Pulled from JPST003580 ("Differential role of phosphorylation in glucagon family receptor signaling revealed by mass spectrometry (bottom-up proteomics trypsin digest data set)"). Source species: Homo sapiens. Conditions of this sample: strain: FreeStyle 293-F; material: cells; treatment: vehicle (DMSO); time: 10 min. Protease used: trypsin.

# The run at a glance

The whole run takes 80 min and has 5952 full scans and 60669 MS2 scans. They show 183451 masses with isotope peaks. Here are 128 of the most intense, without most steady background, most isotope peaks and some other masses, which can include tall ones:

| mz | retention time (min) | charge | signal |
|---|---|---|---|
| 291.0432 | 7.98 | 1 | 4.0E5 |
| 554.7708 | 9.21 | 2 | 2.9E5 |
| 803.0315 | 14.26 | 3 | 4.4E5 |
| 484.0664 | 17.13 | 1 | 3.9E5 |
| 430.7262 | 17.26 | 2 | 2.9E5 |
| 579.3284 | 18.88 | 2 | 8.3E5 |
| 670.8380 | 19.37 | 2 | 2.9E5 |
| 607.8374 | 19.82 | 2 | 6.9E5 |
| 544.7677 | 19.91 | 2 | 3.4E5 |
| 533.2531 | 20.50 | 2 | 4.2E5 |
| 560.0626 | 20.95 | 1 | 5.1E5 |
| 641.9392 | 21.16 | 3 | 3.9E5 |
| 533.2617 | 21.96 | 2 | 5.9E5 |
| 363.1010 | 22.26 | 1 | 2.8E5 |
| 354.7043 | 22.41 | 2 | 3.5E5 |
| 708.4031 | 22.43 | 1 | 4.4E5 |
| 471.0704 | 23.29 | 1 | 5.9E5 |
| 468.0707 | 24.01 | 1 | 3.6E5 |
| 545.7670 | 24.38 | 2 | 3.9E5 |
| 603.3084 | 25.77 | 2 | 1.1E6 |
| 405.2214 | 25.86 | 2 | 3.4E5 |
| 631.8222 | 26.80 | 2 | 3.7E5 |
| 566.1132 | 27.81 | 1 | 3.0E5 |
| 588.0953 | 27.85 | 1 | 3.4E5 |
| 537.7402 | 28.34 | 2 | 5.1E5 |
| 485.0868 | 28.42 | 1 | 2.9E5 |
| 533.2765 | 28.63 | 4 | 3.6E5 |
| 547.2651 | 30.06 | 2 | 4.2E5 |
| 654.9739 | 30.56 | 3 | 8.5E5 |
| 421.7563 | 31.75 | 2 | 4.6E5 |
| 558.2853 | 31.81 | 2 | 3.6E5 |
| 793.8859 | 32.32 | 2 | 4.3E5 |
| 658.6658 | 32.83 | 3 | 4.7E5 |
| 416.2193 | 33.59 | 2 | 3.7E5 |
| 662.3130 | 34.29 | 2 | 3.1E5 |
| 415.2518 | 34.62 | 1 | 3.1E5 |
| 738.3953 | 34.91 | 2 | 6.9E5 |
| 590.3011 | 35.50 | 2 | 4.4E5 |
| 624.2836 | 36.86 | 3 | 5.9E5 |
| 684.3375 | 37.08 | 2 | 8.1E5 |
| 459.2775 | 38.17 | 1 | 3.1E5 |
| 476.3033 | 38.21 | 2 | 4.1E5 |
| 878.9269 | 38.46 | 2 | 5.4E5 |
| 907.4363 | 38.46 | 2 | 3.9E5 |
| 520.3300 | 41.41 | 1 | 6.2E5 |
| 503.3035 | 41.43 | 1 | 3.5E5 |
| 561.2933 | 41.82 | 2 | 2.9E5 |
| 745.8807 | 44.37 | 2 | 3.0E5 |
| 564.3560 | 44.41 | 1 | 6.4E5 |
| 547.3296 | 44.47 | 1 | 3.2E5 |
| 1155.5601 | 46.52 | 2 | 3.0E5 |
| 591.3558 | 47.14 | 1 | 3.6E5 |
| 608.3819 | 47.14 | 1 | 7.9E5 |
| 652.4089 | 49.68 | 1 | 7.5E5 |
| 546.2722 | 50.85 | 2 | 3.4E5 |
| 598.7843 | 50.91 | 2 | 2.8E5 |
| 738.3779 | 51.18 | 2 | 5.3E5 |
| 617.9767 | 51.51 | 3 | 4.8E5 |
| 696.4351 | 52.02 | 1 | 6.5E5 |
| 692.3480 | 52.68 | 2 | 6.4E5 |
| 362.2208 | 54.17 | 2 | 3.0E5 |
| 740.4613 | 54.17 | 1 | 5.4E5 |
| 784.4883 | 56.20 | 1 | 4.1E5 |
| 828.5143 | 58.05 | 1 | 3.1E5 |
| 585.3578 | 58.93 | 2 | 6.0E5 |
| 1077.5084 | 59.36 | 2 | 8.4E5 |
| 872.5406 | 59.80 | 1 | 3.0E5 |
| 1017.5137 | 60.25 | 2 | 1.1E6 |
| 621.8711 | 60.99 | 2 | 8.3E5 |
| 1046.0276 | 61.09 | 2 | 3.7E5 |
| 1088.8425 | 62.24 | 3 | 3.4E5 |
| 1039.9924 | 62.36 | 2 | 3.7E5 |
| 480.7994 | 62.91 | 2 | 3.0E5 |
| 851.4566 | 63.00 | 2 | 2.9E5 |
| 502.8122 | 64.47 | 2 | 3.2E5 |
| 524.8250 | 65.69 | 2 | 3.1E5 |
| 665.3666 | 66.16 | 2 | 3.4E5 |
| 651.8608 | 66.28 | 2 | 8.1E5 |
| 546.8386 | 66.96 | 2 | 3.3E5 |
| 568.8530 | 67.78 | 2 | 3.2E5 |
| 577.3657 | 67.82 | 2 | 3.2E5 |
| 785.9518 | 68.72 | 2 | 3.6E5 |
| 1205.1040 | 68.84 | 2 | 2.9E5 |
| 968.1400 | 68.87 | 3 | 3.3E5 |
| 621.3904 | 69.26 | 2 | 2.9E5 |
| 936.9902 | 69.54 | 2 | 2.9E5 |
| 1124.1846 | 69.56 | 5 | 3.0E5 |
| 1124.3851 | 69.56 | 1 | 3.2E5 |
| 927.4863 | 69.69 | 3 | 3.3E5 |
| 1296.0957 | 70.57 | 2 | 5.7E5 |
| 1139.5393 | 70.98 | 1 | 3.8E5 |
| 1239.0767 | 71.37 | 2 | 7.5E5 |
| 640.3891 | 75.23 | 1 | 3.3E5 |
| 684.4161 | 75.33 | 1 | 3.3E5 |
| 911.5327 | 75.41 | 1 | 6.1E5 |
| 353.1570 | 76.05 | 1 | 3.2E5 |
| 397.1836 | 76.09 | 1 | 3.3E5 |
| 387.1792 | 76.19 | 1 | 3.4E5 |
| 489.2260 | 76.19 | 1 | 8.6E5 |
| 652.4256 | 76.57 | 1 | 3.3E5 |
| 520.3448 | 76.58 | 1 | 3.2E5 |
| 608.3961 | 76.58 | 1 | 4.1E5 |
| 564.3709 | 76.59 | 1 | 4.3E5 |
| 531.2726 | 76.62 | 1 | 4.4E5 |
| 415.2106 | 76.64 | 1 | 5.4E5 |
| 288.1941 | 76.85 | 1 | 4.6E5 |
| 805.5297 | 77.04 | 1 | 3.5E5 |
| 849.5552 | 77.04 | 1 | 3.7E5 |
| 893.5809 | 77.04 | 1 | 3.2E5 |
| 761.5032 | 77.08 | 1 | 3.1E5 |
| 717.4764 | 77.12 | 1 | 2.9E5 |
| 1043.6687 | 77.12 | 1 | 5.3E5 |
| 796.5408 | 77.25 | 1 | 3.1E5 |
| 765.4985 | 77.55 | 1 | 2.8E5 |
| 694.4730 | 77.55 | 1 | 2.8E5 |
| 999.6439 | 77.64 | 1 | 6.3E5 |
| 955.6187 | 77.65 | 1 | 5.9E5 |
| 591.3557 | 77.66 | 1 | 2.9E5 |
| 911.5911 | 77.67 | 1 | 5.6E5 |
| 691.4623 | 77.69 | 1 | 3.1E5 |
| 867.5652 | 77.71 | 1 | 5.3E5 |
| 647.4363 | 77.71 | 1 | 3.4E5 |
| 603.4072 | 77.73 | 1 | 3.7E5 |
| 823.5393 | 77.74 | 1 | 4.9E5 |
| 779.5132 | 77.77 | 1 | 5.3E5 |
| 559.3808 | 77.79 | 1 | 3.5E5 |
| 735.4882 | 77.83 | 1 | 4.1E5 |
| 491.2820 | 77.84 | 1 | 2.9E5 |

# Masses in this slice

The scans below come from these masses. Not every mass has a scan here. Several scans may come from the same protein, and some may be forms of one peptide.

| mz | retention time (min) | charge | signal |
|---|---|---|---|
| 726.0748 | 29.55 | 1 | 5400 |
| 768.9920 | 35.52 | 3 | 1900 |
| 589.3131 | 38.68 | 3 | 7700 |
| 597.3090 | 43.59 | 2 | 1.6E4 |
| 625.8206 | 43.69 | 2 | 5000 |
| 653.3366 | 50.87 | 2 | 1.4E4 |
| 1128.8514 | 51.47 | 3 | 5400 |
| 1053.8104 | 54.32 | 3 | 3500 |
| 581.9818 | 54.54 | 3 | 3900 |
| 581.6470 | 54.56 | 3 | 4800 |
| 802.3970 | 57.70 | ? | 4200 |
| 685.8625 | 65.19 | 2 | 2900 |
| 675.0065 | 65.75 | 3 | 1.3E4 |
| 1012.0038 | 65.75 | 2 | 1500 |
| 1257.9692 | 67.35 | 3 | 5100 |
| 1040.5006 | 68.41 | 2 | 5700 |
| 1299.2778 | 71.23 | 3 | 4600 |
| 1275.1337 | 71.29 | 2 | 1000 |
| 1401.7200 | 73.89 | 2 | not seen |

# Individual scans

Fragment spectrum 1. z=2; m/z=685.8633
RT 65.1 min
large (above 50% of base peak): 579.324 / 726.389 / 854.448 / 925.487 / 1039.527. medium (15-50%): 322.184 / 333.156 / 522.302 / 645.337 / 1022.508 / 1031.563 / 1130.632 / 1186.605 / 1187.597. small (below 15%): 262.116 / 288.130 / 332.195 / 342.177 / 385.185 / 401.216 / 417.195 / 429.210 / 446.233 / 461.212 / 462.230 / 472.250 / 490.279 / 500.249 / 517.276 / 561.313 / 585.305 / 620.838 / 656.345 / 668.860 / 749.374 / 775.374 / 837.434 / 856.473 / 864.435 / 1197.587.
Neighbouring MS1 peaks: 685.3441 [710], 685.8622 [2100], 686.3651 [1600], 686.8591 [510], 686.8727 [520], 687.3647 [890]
Peak assignments:
| m/z | ion |
|---|---|
| 262.116 | int(FN) |
| 322.184 | y2+ |
| 332.195 | b3+ |
| 333.156 | int(FNA) |
| 429.210 | b4-NH3+ |
| 446.233 | b4+ |
| 461.212 | int(FNAQ) |
| 500.249 | b5-NH3+ |
| 517.276 | b5+ |
| 522.302 | y4+ |
| 561.313 | y5-H2O+ |
| 579.324 | y5+ |
| 645.337 | b6+ |
| 726.389 | y6+ |
| 775.374 | b7-NH3+ |
| 837.434 | y7-NH3+ |
| 854.448 | y7+ |
| 925.487 | y8+ |
| 1022.508 | y9-NH3+ |
| 1039.527 | y9+ |
| 1186.605 | y10+ |
Ranked matches:
1) ALFNAQFGSIFR [99%]
Protein: 5'-nucleotidase domain-containing protein 2 (NT5DC2, Q9H857)

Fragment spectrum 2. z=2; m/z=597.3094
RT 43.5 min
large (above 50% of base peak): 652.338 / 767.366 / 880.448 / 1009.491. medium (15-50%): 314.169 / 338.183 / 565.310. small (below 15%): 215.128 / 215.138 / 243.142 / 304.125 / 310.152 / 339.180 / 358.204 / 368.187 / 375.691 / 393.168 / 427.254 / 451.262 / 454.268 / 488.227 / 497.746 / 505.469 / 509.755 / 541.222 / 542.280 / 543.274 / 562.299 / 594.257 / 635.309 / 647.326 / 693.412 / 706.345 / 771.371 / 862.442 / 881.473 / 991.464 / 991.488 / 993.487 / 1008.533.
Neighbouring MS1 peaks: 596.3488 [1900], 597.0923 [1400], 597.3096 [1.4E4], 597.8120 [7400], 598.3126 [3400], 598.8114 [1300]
Peak assignments:
| m/z | ion |
|---|---|
| 314.169 | b3+ |
| 338.183 | y2+ |
| 427.254 | b4+ |
| 451.262 | y3+ |
| 542.280 | b5+ |
| 565.310 | y4+ |
| 635.309 | y5-NH3+ |
| 652.338 | y5+ |
| 767.366 | y6+ |
| 862.442 | y7-H2O+ |
| 880.448 | y7+ |
| 991.488 | y8-H2O+ |
| 1009.491 | y8+ |
Ranked matches:
1) ALELDSNLYR [99%]
Protein: Myosin-9 (MYH9, P35579)

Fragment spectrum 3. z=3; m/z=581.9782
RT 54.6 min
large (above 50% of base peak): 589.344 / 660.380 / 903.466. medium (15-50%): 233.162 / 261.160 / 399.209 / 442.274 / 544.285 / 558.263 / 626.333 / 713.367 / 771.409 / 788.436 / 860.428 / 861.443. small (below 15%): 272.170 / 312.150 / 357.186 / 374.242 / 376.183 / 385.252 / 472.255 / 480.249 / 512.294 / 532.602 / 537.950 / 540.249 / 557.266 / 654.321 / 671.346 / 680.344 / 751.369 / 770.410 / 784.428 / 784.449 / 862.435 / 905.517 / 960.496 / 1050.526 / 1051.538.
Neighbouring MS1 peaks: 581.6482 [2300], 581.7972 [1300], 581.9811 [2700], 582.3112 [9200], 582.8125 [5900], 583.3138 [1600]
Peak assignments:
| m/z | ion |
|---|---|
| 357.186 | y6++ |
| 399.209 | y3+ |
| 472.255 | b4+ |
| 480.249 | y8++ |
| 512.294 | y4+ |
| 558.263 | int(PFNQA) |
| 626.333 | y5+ |
| 654.321 | b6-NH3+ |
| 671.346 | b6+ |
| 713.367 | y6+ |
| 784.428 | b7+ |
| 860.428 | y7+ |
Ranked matches:
1) IPFNQALVFSNLHSR picked at isotope +1 [90%]
Protein: Probable ATP-dependent RNA helicase DDX20 (DDX20, Q9UHI6)

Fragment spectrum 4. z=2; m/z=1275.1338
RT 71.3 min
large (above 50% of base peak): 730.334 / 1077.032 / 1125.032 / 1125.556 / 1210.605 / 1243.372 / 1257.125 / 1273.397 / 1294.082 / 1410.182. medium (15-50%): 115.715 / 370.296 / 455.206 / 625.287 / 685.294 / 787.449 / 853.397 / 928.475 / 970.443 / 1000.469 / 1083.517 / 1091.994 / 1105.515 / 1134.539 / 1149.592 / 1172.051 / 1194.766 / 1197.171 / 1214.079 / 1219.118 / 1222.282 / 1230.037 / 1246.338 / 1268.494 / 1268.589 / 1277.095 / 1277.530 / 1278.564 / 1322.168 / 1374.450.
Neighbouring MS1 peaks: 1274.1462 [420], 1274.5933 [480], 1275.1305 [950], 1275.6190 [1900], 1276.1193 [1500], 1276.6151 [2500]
Peak assignments:
| m/z | ion |
|---|---|
| 853.397 | b7+ |
| 1125.556 | y11+ |
Ranked matches:
1) (+57.02)-MPIPELDLSELEGLGLSDTATYK [25%]
Protein: Protein AF1q (MLLT11, Q13015), if the peptide is right

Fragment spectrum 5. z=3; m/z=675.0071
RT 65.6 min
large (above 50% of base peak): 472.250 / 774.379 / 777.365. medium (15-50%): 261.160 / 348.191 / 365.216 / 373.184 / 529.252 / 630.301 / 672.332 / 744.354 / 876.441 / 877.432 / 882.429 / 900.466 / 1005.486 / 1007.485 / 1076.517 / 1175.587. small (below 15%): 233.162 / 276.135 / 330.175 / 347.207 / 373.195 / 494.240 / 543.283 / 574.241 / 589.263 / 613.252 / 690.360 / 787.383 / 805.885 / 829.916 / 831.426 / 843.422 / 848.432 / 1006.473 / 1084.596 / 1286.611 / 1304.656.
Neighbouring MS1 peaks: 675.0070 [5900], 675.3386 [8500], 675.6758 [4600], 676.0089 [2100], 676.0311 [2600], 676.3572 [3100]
Peak assignments:
| m/z | ion |
|---|---|
| 233.162 | a2+ |
| 261.160 | b2+ |
| 276.135 | int(FQ) |
| 330.175 | b3-H2O+ |
| 348.191 | b3+ |
| 373.184 | int(QPF) |
| 494.240 | y9-H2O++ |
| 529.252 | y5+ |
| 630.301 | y6+ |
| 672.332 | int(PFQVAE) |
| 774.379 | y14++ |
| 777.365 | y7+ |
| 829.916 | y15-NH3++ |
| 848.432 | b7+ |
| 876.441 | y8+ |
| 1005.486 | y9+ |
| 1076.517 | y10+ |
| 1175.587 | y11+ |
| 1286.611 | y12-NH3+ |
Ranked matches:
1) FLSQPFQVAEVFTGHMGK [99%]
Protein: ATP synthase F(1) complex subunit beta, mitochondrial (ATP5F1B, P06576)

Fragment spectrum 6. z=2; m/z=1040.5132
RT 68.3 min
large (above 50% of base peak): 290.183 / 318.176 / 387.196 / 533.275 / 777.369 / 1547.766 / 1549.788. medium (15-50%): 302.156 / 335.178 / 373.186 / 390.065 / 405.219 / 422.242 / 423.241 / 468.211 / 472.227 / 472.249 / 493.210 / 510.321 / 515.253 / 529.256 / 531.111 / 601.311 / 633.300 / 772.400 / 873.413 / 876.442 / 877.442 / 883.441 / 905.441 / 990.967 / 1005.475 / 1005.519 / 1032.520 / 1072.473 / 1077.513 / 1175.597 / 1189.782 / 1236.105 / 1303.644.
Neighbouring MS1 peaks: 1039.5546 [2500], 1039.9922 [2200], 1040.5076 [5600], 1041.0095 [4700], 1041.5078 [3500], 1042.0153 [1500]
Relative to scan 5, the neutral mass is about 57.01 Da heavier. The peaks in common include that scan's y5+, y7+, y8+, y9+ and y11+. Moved by the same mass: scan 5's b2+ to 318.176, b7+ to 905.441.
Peak assignments:
| m/z | ion |
|---|---|
| 290.183 | a2+ |
| 318.176 | b2+ |
| 335.178 | y3+ |
| 373.186 | int(QPF) |
| 387.196 | b3-H2O+ |
| 405.219 | b3+ |
| 472.227 | y4+ |
| 515.253 | b4-H2O+ |
| 529.256 | y5+ |
| 533.275 | b4+ |
| 777.369 | y7+ |
| 873.413 | y16-NH3++ |
| 876.442 | y8+ |
| 905.441 | b7+ |
| 1005.475 | y9+ |
| 1175.597 | y11+ |
| 1303.644 | b11+ |
| 1547.766 | y14+ |
Ranked matches:
1) (+57.02)-FLSQPFQVAEVFTGHMGK [75%]
Protein: ATP synthase F(1) complex subunit beta, mitochondrial (ATP5F1B, P06576), if the peptide is right

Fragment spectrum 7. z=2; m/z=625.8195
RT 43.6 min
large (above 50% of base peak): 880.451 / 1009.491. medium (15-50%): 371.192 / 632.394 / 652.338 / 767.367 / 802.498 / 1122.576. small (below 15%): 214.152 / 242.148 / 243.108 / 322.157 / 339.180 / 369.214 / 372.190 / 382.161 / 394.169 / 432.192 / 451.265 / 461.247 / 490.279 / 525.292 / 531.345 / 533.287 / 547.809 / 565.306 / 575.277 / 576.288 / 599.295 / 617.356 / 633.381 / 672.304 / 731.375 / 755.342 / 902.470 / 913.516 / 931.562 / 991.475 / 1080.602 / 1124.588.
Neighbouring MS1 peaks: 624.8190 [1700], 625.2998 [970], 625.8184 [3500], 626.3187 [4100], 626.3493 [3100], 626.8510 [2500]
Relative to scan 2, the neutral mass is about 57.02 Da heavier. Shared peaks include scan 2's y3+, y4+, y5+, y6+, y7+ and y8+. Moved by the same mass: scan 2's b3+ to 371.192, b5+ to 599.295.
Peak assignments:
| m/z | ion |
|---|---|
| 214.152 | a2+ |
| 242.148 | b2+ |
| 371.192 | b3+ |
| 451.265 | y3+ |
| 565.306 | y4+ |
| 599.295 | b5+ |
| 652.338 | y5+ |
| 767.367 | y6+ |
| 880.451 | y7+ |
| 991.475 | y8-H2O+ |
| 1009.491 | y8+ |
| 1122.576 | y9+ |
Ranked matches:
1) (+57.02)-ALELDSNLYR [85%]
Protein: Myosin-9 (MYH9, P35579)

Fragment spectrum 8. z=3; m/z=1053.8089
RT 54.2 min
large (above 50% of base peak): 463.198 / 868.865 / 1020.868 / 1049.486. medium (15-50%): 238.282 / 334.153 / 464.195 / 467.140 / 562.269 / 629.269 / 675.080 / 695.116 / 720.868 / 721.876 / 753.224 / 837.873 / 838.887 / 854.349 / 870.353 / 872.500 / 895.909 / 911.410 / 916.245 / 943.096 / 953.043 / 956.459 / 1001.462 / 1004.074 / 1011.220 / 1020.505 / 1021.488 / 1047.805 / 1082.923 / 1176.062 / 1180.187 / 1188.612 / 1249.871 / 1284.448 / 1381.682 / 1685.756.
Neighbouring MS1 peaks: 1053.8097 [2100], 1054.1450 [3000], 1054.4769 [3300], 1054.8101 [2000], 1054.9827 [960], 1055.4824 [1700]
Peak assignments:
| m/z | ion |
|---|---|
| 334.153 | b2+ |
| 463.198 | b3+ |
| 562.269 | b4+ |
| 629.269 | b10++ |
| 837.873 | y15++ |
| 1047.805 | prec-H2O+++ |
Ranked matches:
1) FWEVISDEH(+57.02)GIDPTGSYHGDSDLQLER [25%]
2) FWEVISDE(+57.02)HGIDPTGSYHGDSDLQLER [5%]
The peaks do not settle the modification site.
Protein: Tubulin beta-2B chain (TUBB2B, Q9BVA1) (or a close relative), if the peptide is right

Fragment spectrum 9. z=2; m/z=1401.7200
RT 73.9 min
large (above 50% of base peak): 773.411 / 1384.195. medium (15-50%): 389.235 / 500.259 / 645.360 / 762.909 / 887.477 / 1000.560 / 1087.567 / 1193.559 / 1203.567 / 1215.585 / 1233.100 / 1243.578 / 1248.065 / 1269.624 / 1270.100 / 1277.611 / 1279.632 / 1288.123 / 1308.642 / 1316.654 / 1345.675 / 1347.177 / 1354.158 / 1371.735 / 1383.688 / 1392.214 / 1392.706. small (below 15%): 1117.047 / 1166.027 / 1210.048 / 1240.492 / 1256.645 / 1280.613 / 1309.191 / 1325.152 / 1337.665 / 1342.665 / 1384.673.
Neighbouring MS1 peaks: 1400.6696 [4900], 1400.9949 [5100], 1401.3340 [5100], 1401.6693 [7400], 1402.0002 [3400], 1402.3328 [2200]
Peak assignments:
| m/z | ion |
|---|---|
| 389.235 | y3+ |
| 645.360 | y5+ |
| 773.411 | y6+ |
| 887.477 | b8+ |
| 1000.560 | b9+ |
| 1087.567 | y9+ |
| 1256.645 | y10-NH3+ |
| 1342.665 | y23-NH3++ |
| 1371.735 | b12+ |
| 1392.706 | prec-H2O++ |
Ranked matches:
1) TTTEELLVLLEEGTWNSIQQQEIK [90%]
Protein: Spatacsin (SPG11, Q96JI7)

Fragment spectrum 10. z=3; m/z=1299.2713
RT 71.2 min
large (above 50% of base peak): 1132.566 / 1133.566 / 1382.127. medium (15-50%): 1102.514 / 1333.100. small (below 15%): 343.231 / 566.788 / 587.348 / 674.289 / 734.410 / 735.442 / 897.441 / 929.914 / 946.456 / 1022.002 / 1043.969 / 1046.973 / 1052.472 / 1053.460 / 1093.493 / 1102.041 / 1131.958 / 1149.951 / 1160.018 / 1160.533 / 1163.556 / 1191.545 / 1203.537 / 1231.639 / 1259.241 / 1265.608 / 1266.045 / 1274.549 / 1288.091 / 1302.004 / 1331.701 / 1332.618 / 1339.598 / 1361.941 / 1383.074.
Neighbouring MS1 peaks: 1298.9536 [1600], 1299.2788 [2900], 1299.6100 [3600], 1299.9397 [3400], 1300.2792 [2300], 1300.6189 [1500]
Peak assignments:
| m/z | ion |
|---|---|
| 343.231 | y3+ |
| 566.788 | y10++ |
| 587.348 | y5+ |
| 734.410 | y6+ |
| 929.914 | b16++ |
| 1043.969 | b18-H2O++ |
| 1093.493 | b19-H2O++ |
| 1102.514 | b19++ |
| 1132.566 | y10+ |
| 1133.566 | y10+ isotope |
| 1160.018 | b20++ |
| 1203.537 | b21++ |
| 1231.639 | y11+ |
| 1274.549 | b22-H2O++ |
| 1333.100 | b23++ |
Ranked matches:
1) ALEWVGHTIC(+57.02)N(+0.98)DFQDAFVVDSC(+57.02)VVPEGDFPFPVK [40%]
2) ALEWVGHTIC(+57.02)NDFQ(+0.98)DAFVVDSC(+57.02)VVPEGDFPFPVK [25%]
3) ALEWVGHTIC(+57.02)NDFQDAFVVDSC(+57.02)VVPEGDFPFPVK picked at isotope +1 [10%]
Protein: Fanconi anemia group D2 protein (FANCD2, Q9BXW9), if the peptide is right

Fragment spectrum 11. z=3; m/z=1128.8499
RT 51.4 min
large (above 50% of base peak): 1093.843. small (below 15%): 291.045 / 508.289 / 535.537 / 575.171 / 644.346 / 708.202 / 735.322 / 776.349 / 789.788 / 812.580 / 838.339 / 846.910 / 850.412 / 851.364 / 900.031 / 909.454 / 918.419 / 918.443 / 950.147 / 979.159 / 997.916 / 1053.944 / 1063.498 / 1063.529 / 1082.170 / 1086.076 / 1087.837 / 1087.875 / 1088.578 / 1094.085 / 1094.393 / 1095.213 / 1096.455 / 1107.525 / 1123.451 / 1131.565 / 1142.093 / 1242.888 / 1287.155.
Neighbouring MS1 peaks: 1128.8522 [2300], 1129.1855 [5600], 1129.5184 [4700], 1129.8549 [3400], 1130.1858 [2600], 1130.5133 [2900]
Peak assignments: no ion series assigned
Ranked matches: unidentified

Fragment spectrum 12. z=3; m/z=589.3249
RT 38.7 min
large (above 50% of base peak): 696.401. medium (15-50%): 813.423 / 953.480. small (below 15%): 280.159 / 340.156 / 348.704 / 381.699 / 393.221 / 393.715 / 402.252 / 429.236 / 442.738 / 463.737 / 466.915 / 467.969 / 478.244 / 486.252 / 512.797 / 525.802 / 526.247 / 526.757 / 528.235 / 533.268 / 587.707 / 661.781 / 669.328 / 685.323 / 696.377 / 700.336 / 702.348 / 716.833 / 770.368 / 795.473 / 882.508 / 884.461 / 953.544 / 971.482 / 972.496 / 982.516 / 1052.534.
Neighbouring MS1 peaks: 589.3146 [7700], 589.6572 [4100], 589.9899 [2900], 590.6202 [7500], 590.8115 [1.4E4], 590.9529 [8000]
Peak assignments:
| m/z | ion |
|---|---|
| 348.704 | y6++ |
| 442.738 | b9++ |
| 486.252 | b10++ |
| 696.401 | y6+ |
| 700.336 | b7+ |
| 795.473 | y7+ |
| 813.423 | b8+ |
| 882.508 | y8+ |
| 884.461 | b9+ |
| 953.480 | b10-H2O+ |
| 953.544 | y9+ |
| 971.482 | b10+ |
| 1052.534 | b11-H2O+ |
Ranked matches:
1) AAVHTYGIASVPNQPLK [90%]
Protein: Probable ATP-dependent RNA helicase DDX20 (DDX20, Q9UHI6)

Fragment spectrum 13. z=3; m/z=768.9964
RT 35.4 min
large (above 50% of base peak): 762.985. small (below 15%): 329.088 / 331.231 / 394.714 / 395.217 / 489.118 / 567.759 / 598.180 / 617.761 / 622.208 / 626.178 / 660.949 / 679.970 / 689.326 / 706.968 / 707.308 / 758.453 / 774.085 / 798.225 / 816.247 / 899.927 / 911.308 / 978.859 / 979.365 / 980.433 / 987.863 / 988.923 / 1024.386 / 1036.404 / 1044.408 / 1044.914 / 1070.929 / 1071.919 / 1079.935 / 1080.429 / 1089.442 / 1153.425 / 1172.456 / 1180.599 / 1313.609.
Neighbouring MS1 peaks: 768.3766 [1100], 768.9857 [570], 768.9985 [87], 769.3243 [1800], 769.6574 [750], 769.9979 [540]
Peak assignments:
| m/z | ion |
|---|---|
| 329.088 | b2-H2O+ |
| 331.231 | y3+ |
| 394.714 | y7++ |
| 489.118 | b3-H2O+ |
| 567.759 | y10++ |
| 626.178 | b4-H2O+ |
| 706.968 | y18+++ |
| 707.308 | y18+++ isotope |
| 762.985 | prec-H2O+++ |
| 798.225 | b6-H2O+ |
| 816.247 | b6+ |
| 899.927 | y16++ |
| 911.308 | b7-H2O+ |
| 978.859 | b16-H2O++ |
| 979.365 | b16-NH3++ |
| 987.863 | b16++ |
| 1024.386 | b8-H2O+ |
| 1044.408 | b17++ |
| 1044.914 | b17++ isotope |
| 1070.929 | b18-H2O++ |
| 1079.935 | b18++ |
| 1153.425 | b9-H2O+ |
Ranked matches:
1) (+57.02)-EC(+57.02)C(+57.02)HGDLLEC(+57.02)ADDRADLAK [25%]
2) E(+57.02)C(+57.02)C(+57.02)HGDLLEC(+57.02)ADDRADLAK [10%]
The peaks do not settle the modification site.
Protein: Albumin (ALB, P02769, Bos taurus), a common contaminant, if the peptide is right

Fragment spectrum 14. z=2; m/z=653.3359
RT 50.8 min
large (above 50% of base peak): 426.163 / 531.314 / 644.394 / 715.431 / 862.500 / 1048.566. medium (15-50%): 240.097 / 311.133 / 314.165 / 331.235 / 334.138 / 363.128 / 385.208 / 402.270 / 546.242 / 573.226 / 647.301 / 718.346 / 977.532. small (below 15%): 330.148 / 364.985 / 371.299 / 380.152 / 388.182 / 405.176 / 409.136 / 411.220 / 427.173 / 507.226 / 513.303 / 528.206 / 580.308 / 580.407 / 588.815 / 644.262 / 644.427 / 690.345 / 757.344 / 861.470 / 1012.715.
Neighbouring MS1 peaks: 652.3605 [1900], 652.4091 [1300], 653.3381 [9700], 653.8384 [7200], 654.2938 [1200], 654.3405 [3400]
Peak assignments:
| m/z | ion |
|---|---|
| 240.097 | b2-H2O+ |
| 311.133 | b3-H2O+ |
| 331.235 | y3+ |
| 334.138 | int(ADF) |
| 385.208 | int(AIEA) |
| 402.270 | y4+ |
| 405.176 | int(ADFA) |
| 426.163 | b4-H2O+ |
| 513.303 | y5-H2O+ |
| 531.314 | y5+ |
| 573.226 | b5-H2O+ |
| 580.308 | y11-NH3++ |
| 588.815 | y11++ |
| 644.262 | b6-H2O+ |
| 644.394 | y6+ |
| 715.431 | y7+ |
| 757.344 | b7-H2O+ |
| 862.500 | y8+ |
| 977.532 | y9+ |
| 1048.566 | y10+ |
Ranked matches:
1) EQADFAIEALAK [70%]
2) EQADFALEALAK [30%]
I/L variants: identical fragment masses.
Protein: Myosin-9 (MYH9, P35579) (or a close relative)

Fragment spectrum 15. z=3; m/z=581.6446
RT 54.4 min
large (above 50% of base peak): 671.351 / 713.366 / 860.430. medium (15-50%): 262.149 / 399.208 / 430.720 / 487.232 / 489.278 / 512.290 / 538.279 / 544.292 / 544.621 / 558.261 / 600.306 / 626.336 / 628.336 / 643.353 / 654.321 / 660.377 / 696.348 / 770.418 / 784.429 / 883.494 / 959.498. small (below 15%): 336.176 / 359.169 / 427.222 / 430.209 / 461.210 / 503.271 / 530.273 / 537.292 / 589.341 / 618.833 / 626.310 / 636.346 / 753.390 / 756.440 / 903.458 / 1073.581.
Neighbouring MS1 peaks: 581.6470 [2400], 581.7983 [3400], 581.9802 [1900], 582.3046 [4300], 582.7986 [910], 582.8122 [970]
Peak assignments:
| m/z | ion |
|---|---|
| 262.149 | y2+ |
| 359.169 | int(PFN) |
| 399.208 | y3+ |
| 430.720 | y7++ |
| 461.210 | int(FNQA) |
| 512.290 | y4+ |
| 558.261 | int(PFNQA) |
| 600.306 | b5+ |
| 626.336 | y5+ |
| 636.346 | y11++ |
| 643.353 | a6+ |
| 654.321 | b6-NH3+ |
| 671.351 | b6+ |
| 713.366 | y6+ |
| 756.440 | a7+ |
| 784.429 | b7+ |
| 860.430 | y7+ |
| 883.494 | b8+ |
| 959.498 | y8+ |
Ranked matches:
1) IPFNQALVFSNLHSR [98%]
Protein: Probable ATP-dependent RNA helicase DDX20 (DDX20, Q9UHI6)

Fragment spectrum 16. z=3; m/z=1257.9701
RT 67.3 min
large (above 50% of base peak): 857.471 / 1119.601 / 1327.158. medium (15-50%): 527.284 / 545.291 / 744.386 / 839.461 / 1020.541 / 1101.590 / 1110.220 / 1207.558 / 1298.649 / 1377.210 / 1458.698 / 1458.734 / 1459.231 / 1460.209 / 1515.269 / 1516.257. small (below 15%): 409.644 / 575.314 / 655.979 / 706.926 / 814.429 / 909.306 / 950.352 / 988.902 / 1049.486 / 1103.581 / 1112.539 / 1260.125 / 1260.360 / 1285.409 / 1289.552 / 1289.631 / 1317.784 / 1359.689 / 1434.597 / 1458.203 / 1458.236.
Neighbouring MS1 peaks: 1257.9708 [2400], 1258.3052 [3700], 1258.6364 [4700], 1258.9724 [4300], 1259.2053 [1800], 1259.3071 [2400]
Peak assignments: no ion series assigned
Ranked matches: unidentified

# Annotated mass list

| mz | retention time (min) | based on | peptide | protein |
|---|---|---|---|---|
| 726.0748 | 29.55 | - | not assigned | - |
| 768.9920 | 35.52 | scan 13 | (+57.02)-EC(+57.02)C(+57.02)HGDLLEC(+57.02)ADDRADLAK (only a guess) | ALB of Bos taurus, a contaminant, if the peptide is right |
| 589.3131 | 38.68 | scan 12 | AAVHTYGIASVPNQPLK | DDX20 |
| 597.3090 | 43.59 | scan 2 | ALELDSNLYR | MYH9 |
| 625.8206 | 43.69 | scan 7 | (+57.02)-ALELDSNLYR | MYH9 |
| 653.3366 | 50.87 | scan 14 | EQADFAIEALAK (I or L uncertain) | MYH9 (or a close relative) |
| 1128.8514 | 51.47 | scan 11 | not assigned | - |
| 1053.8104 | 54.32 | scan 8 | FWEVISDEH(+57.02)GIDPTGSYHGDSDLQLER (only a guess) | TUBB2B (or a close relative), if the peptide is right |
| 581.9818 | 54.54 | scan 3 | IPFNQALVFSNLHSR picked at isotope +1 | DDX20 |
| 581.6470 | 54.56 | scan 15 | IPFNQALVFSNLHSR | DDX20 |
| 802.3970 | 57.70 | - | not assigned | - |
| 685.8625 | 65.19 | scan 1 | ALFNAQFGSIFR | NT5DC2 |
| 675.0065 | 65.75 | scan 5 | FLSQPFQVAEVFTGHMGK | ATP5F1B |
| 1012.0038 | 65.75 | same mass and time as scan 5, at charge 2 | FLSQPFQVAEVFTGHMGK | ATP5F1B |
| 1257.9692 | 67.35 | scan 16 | not assigned | - |
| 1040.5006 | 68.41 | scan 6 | (+57.02)-FLSQPFQVAEVFTGHMGK (uncertain) | ATP5F1B, if the peptide is right |
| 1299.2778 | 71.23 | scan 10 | ALEWVGHTIC(+57.02)N(+0.98)DFQDAFVVDSC(+57.02)VVPEGDFPFPVK (only a guess) | FANCD2, if the peptide is right |
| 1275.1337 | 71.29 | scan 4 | (+57.02)-MPIPELDLSELEGLGLSDTATYK (only a guess) | MLLT11, if the peptide is right |
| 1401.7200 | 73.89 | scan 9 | TTTEELLVLLEEGTWNSIQQQEIK | SPG11 |

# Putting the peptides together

- Scans 2, 7 and 14: 2 peptides of Myosin-9 (MYH9, P35579). These scans cover residues 408-419 and 746-755 of its 1960 residues. 1 of the peptides could also come from a close relative.
- Scans 3, 12 and 15: 2 peptides of Probable ATP-dependent RNA helicase DDX20 (DDX20, Q9UHI6). These scans cover residues 307-321 and 457-473 of its 824 residues.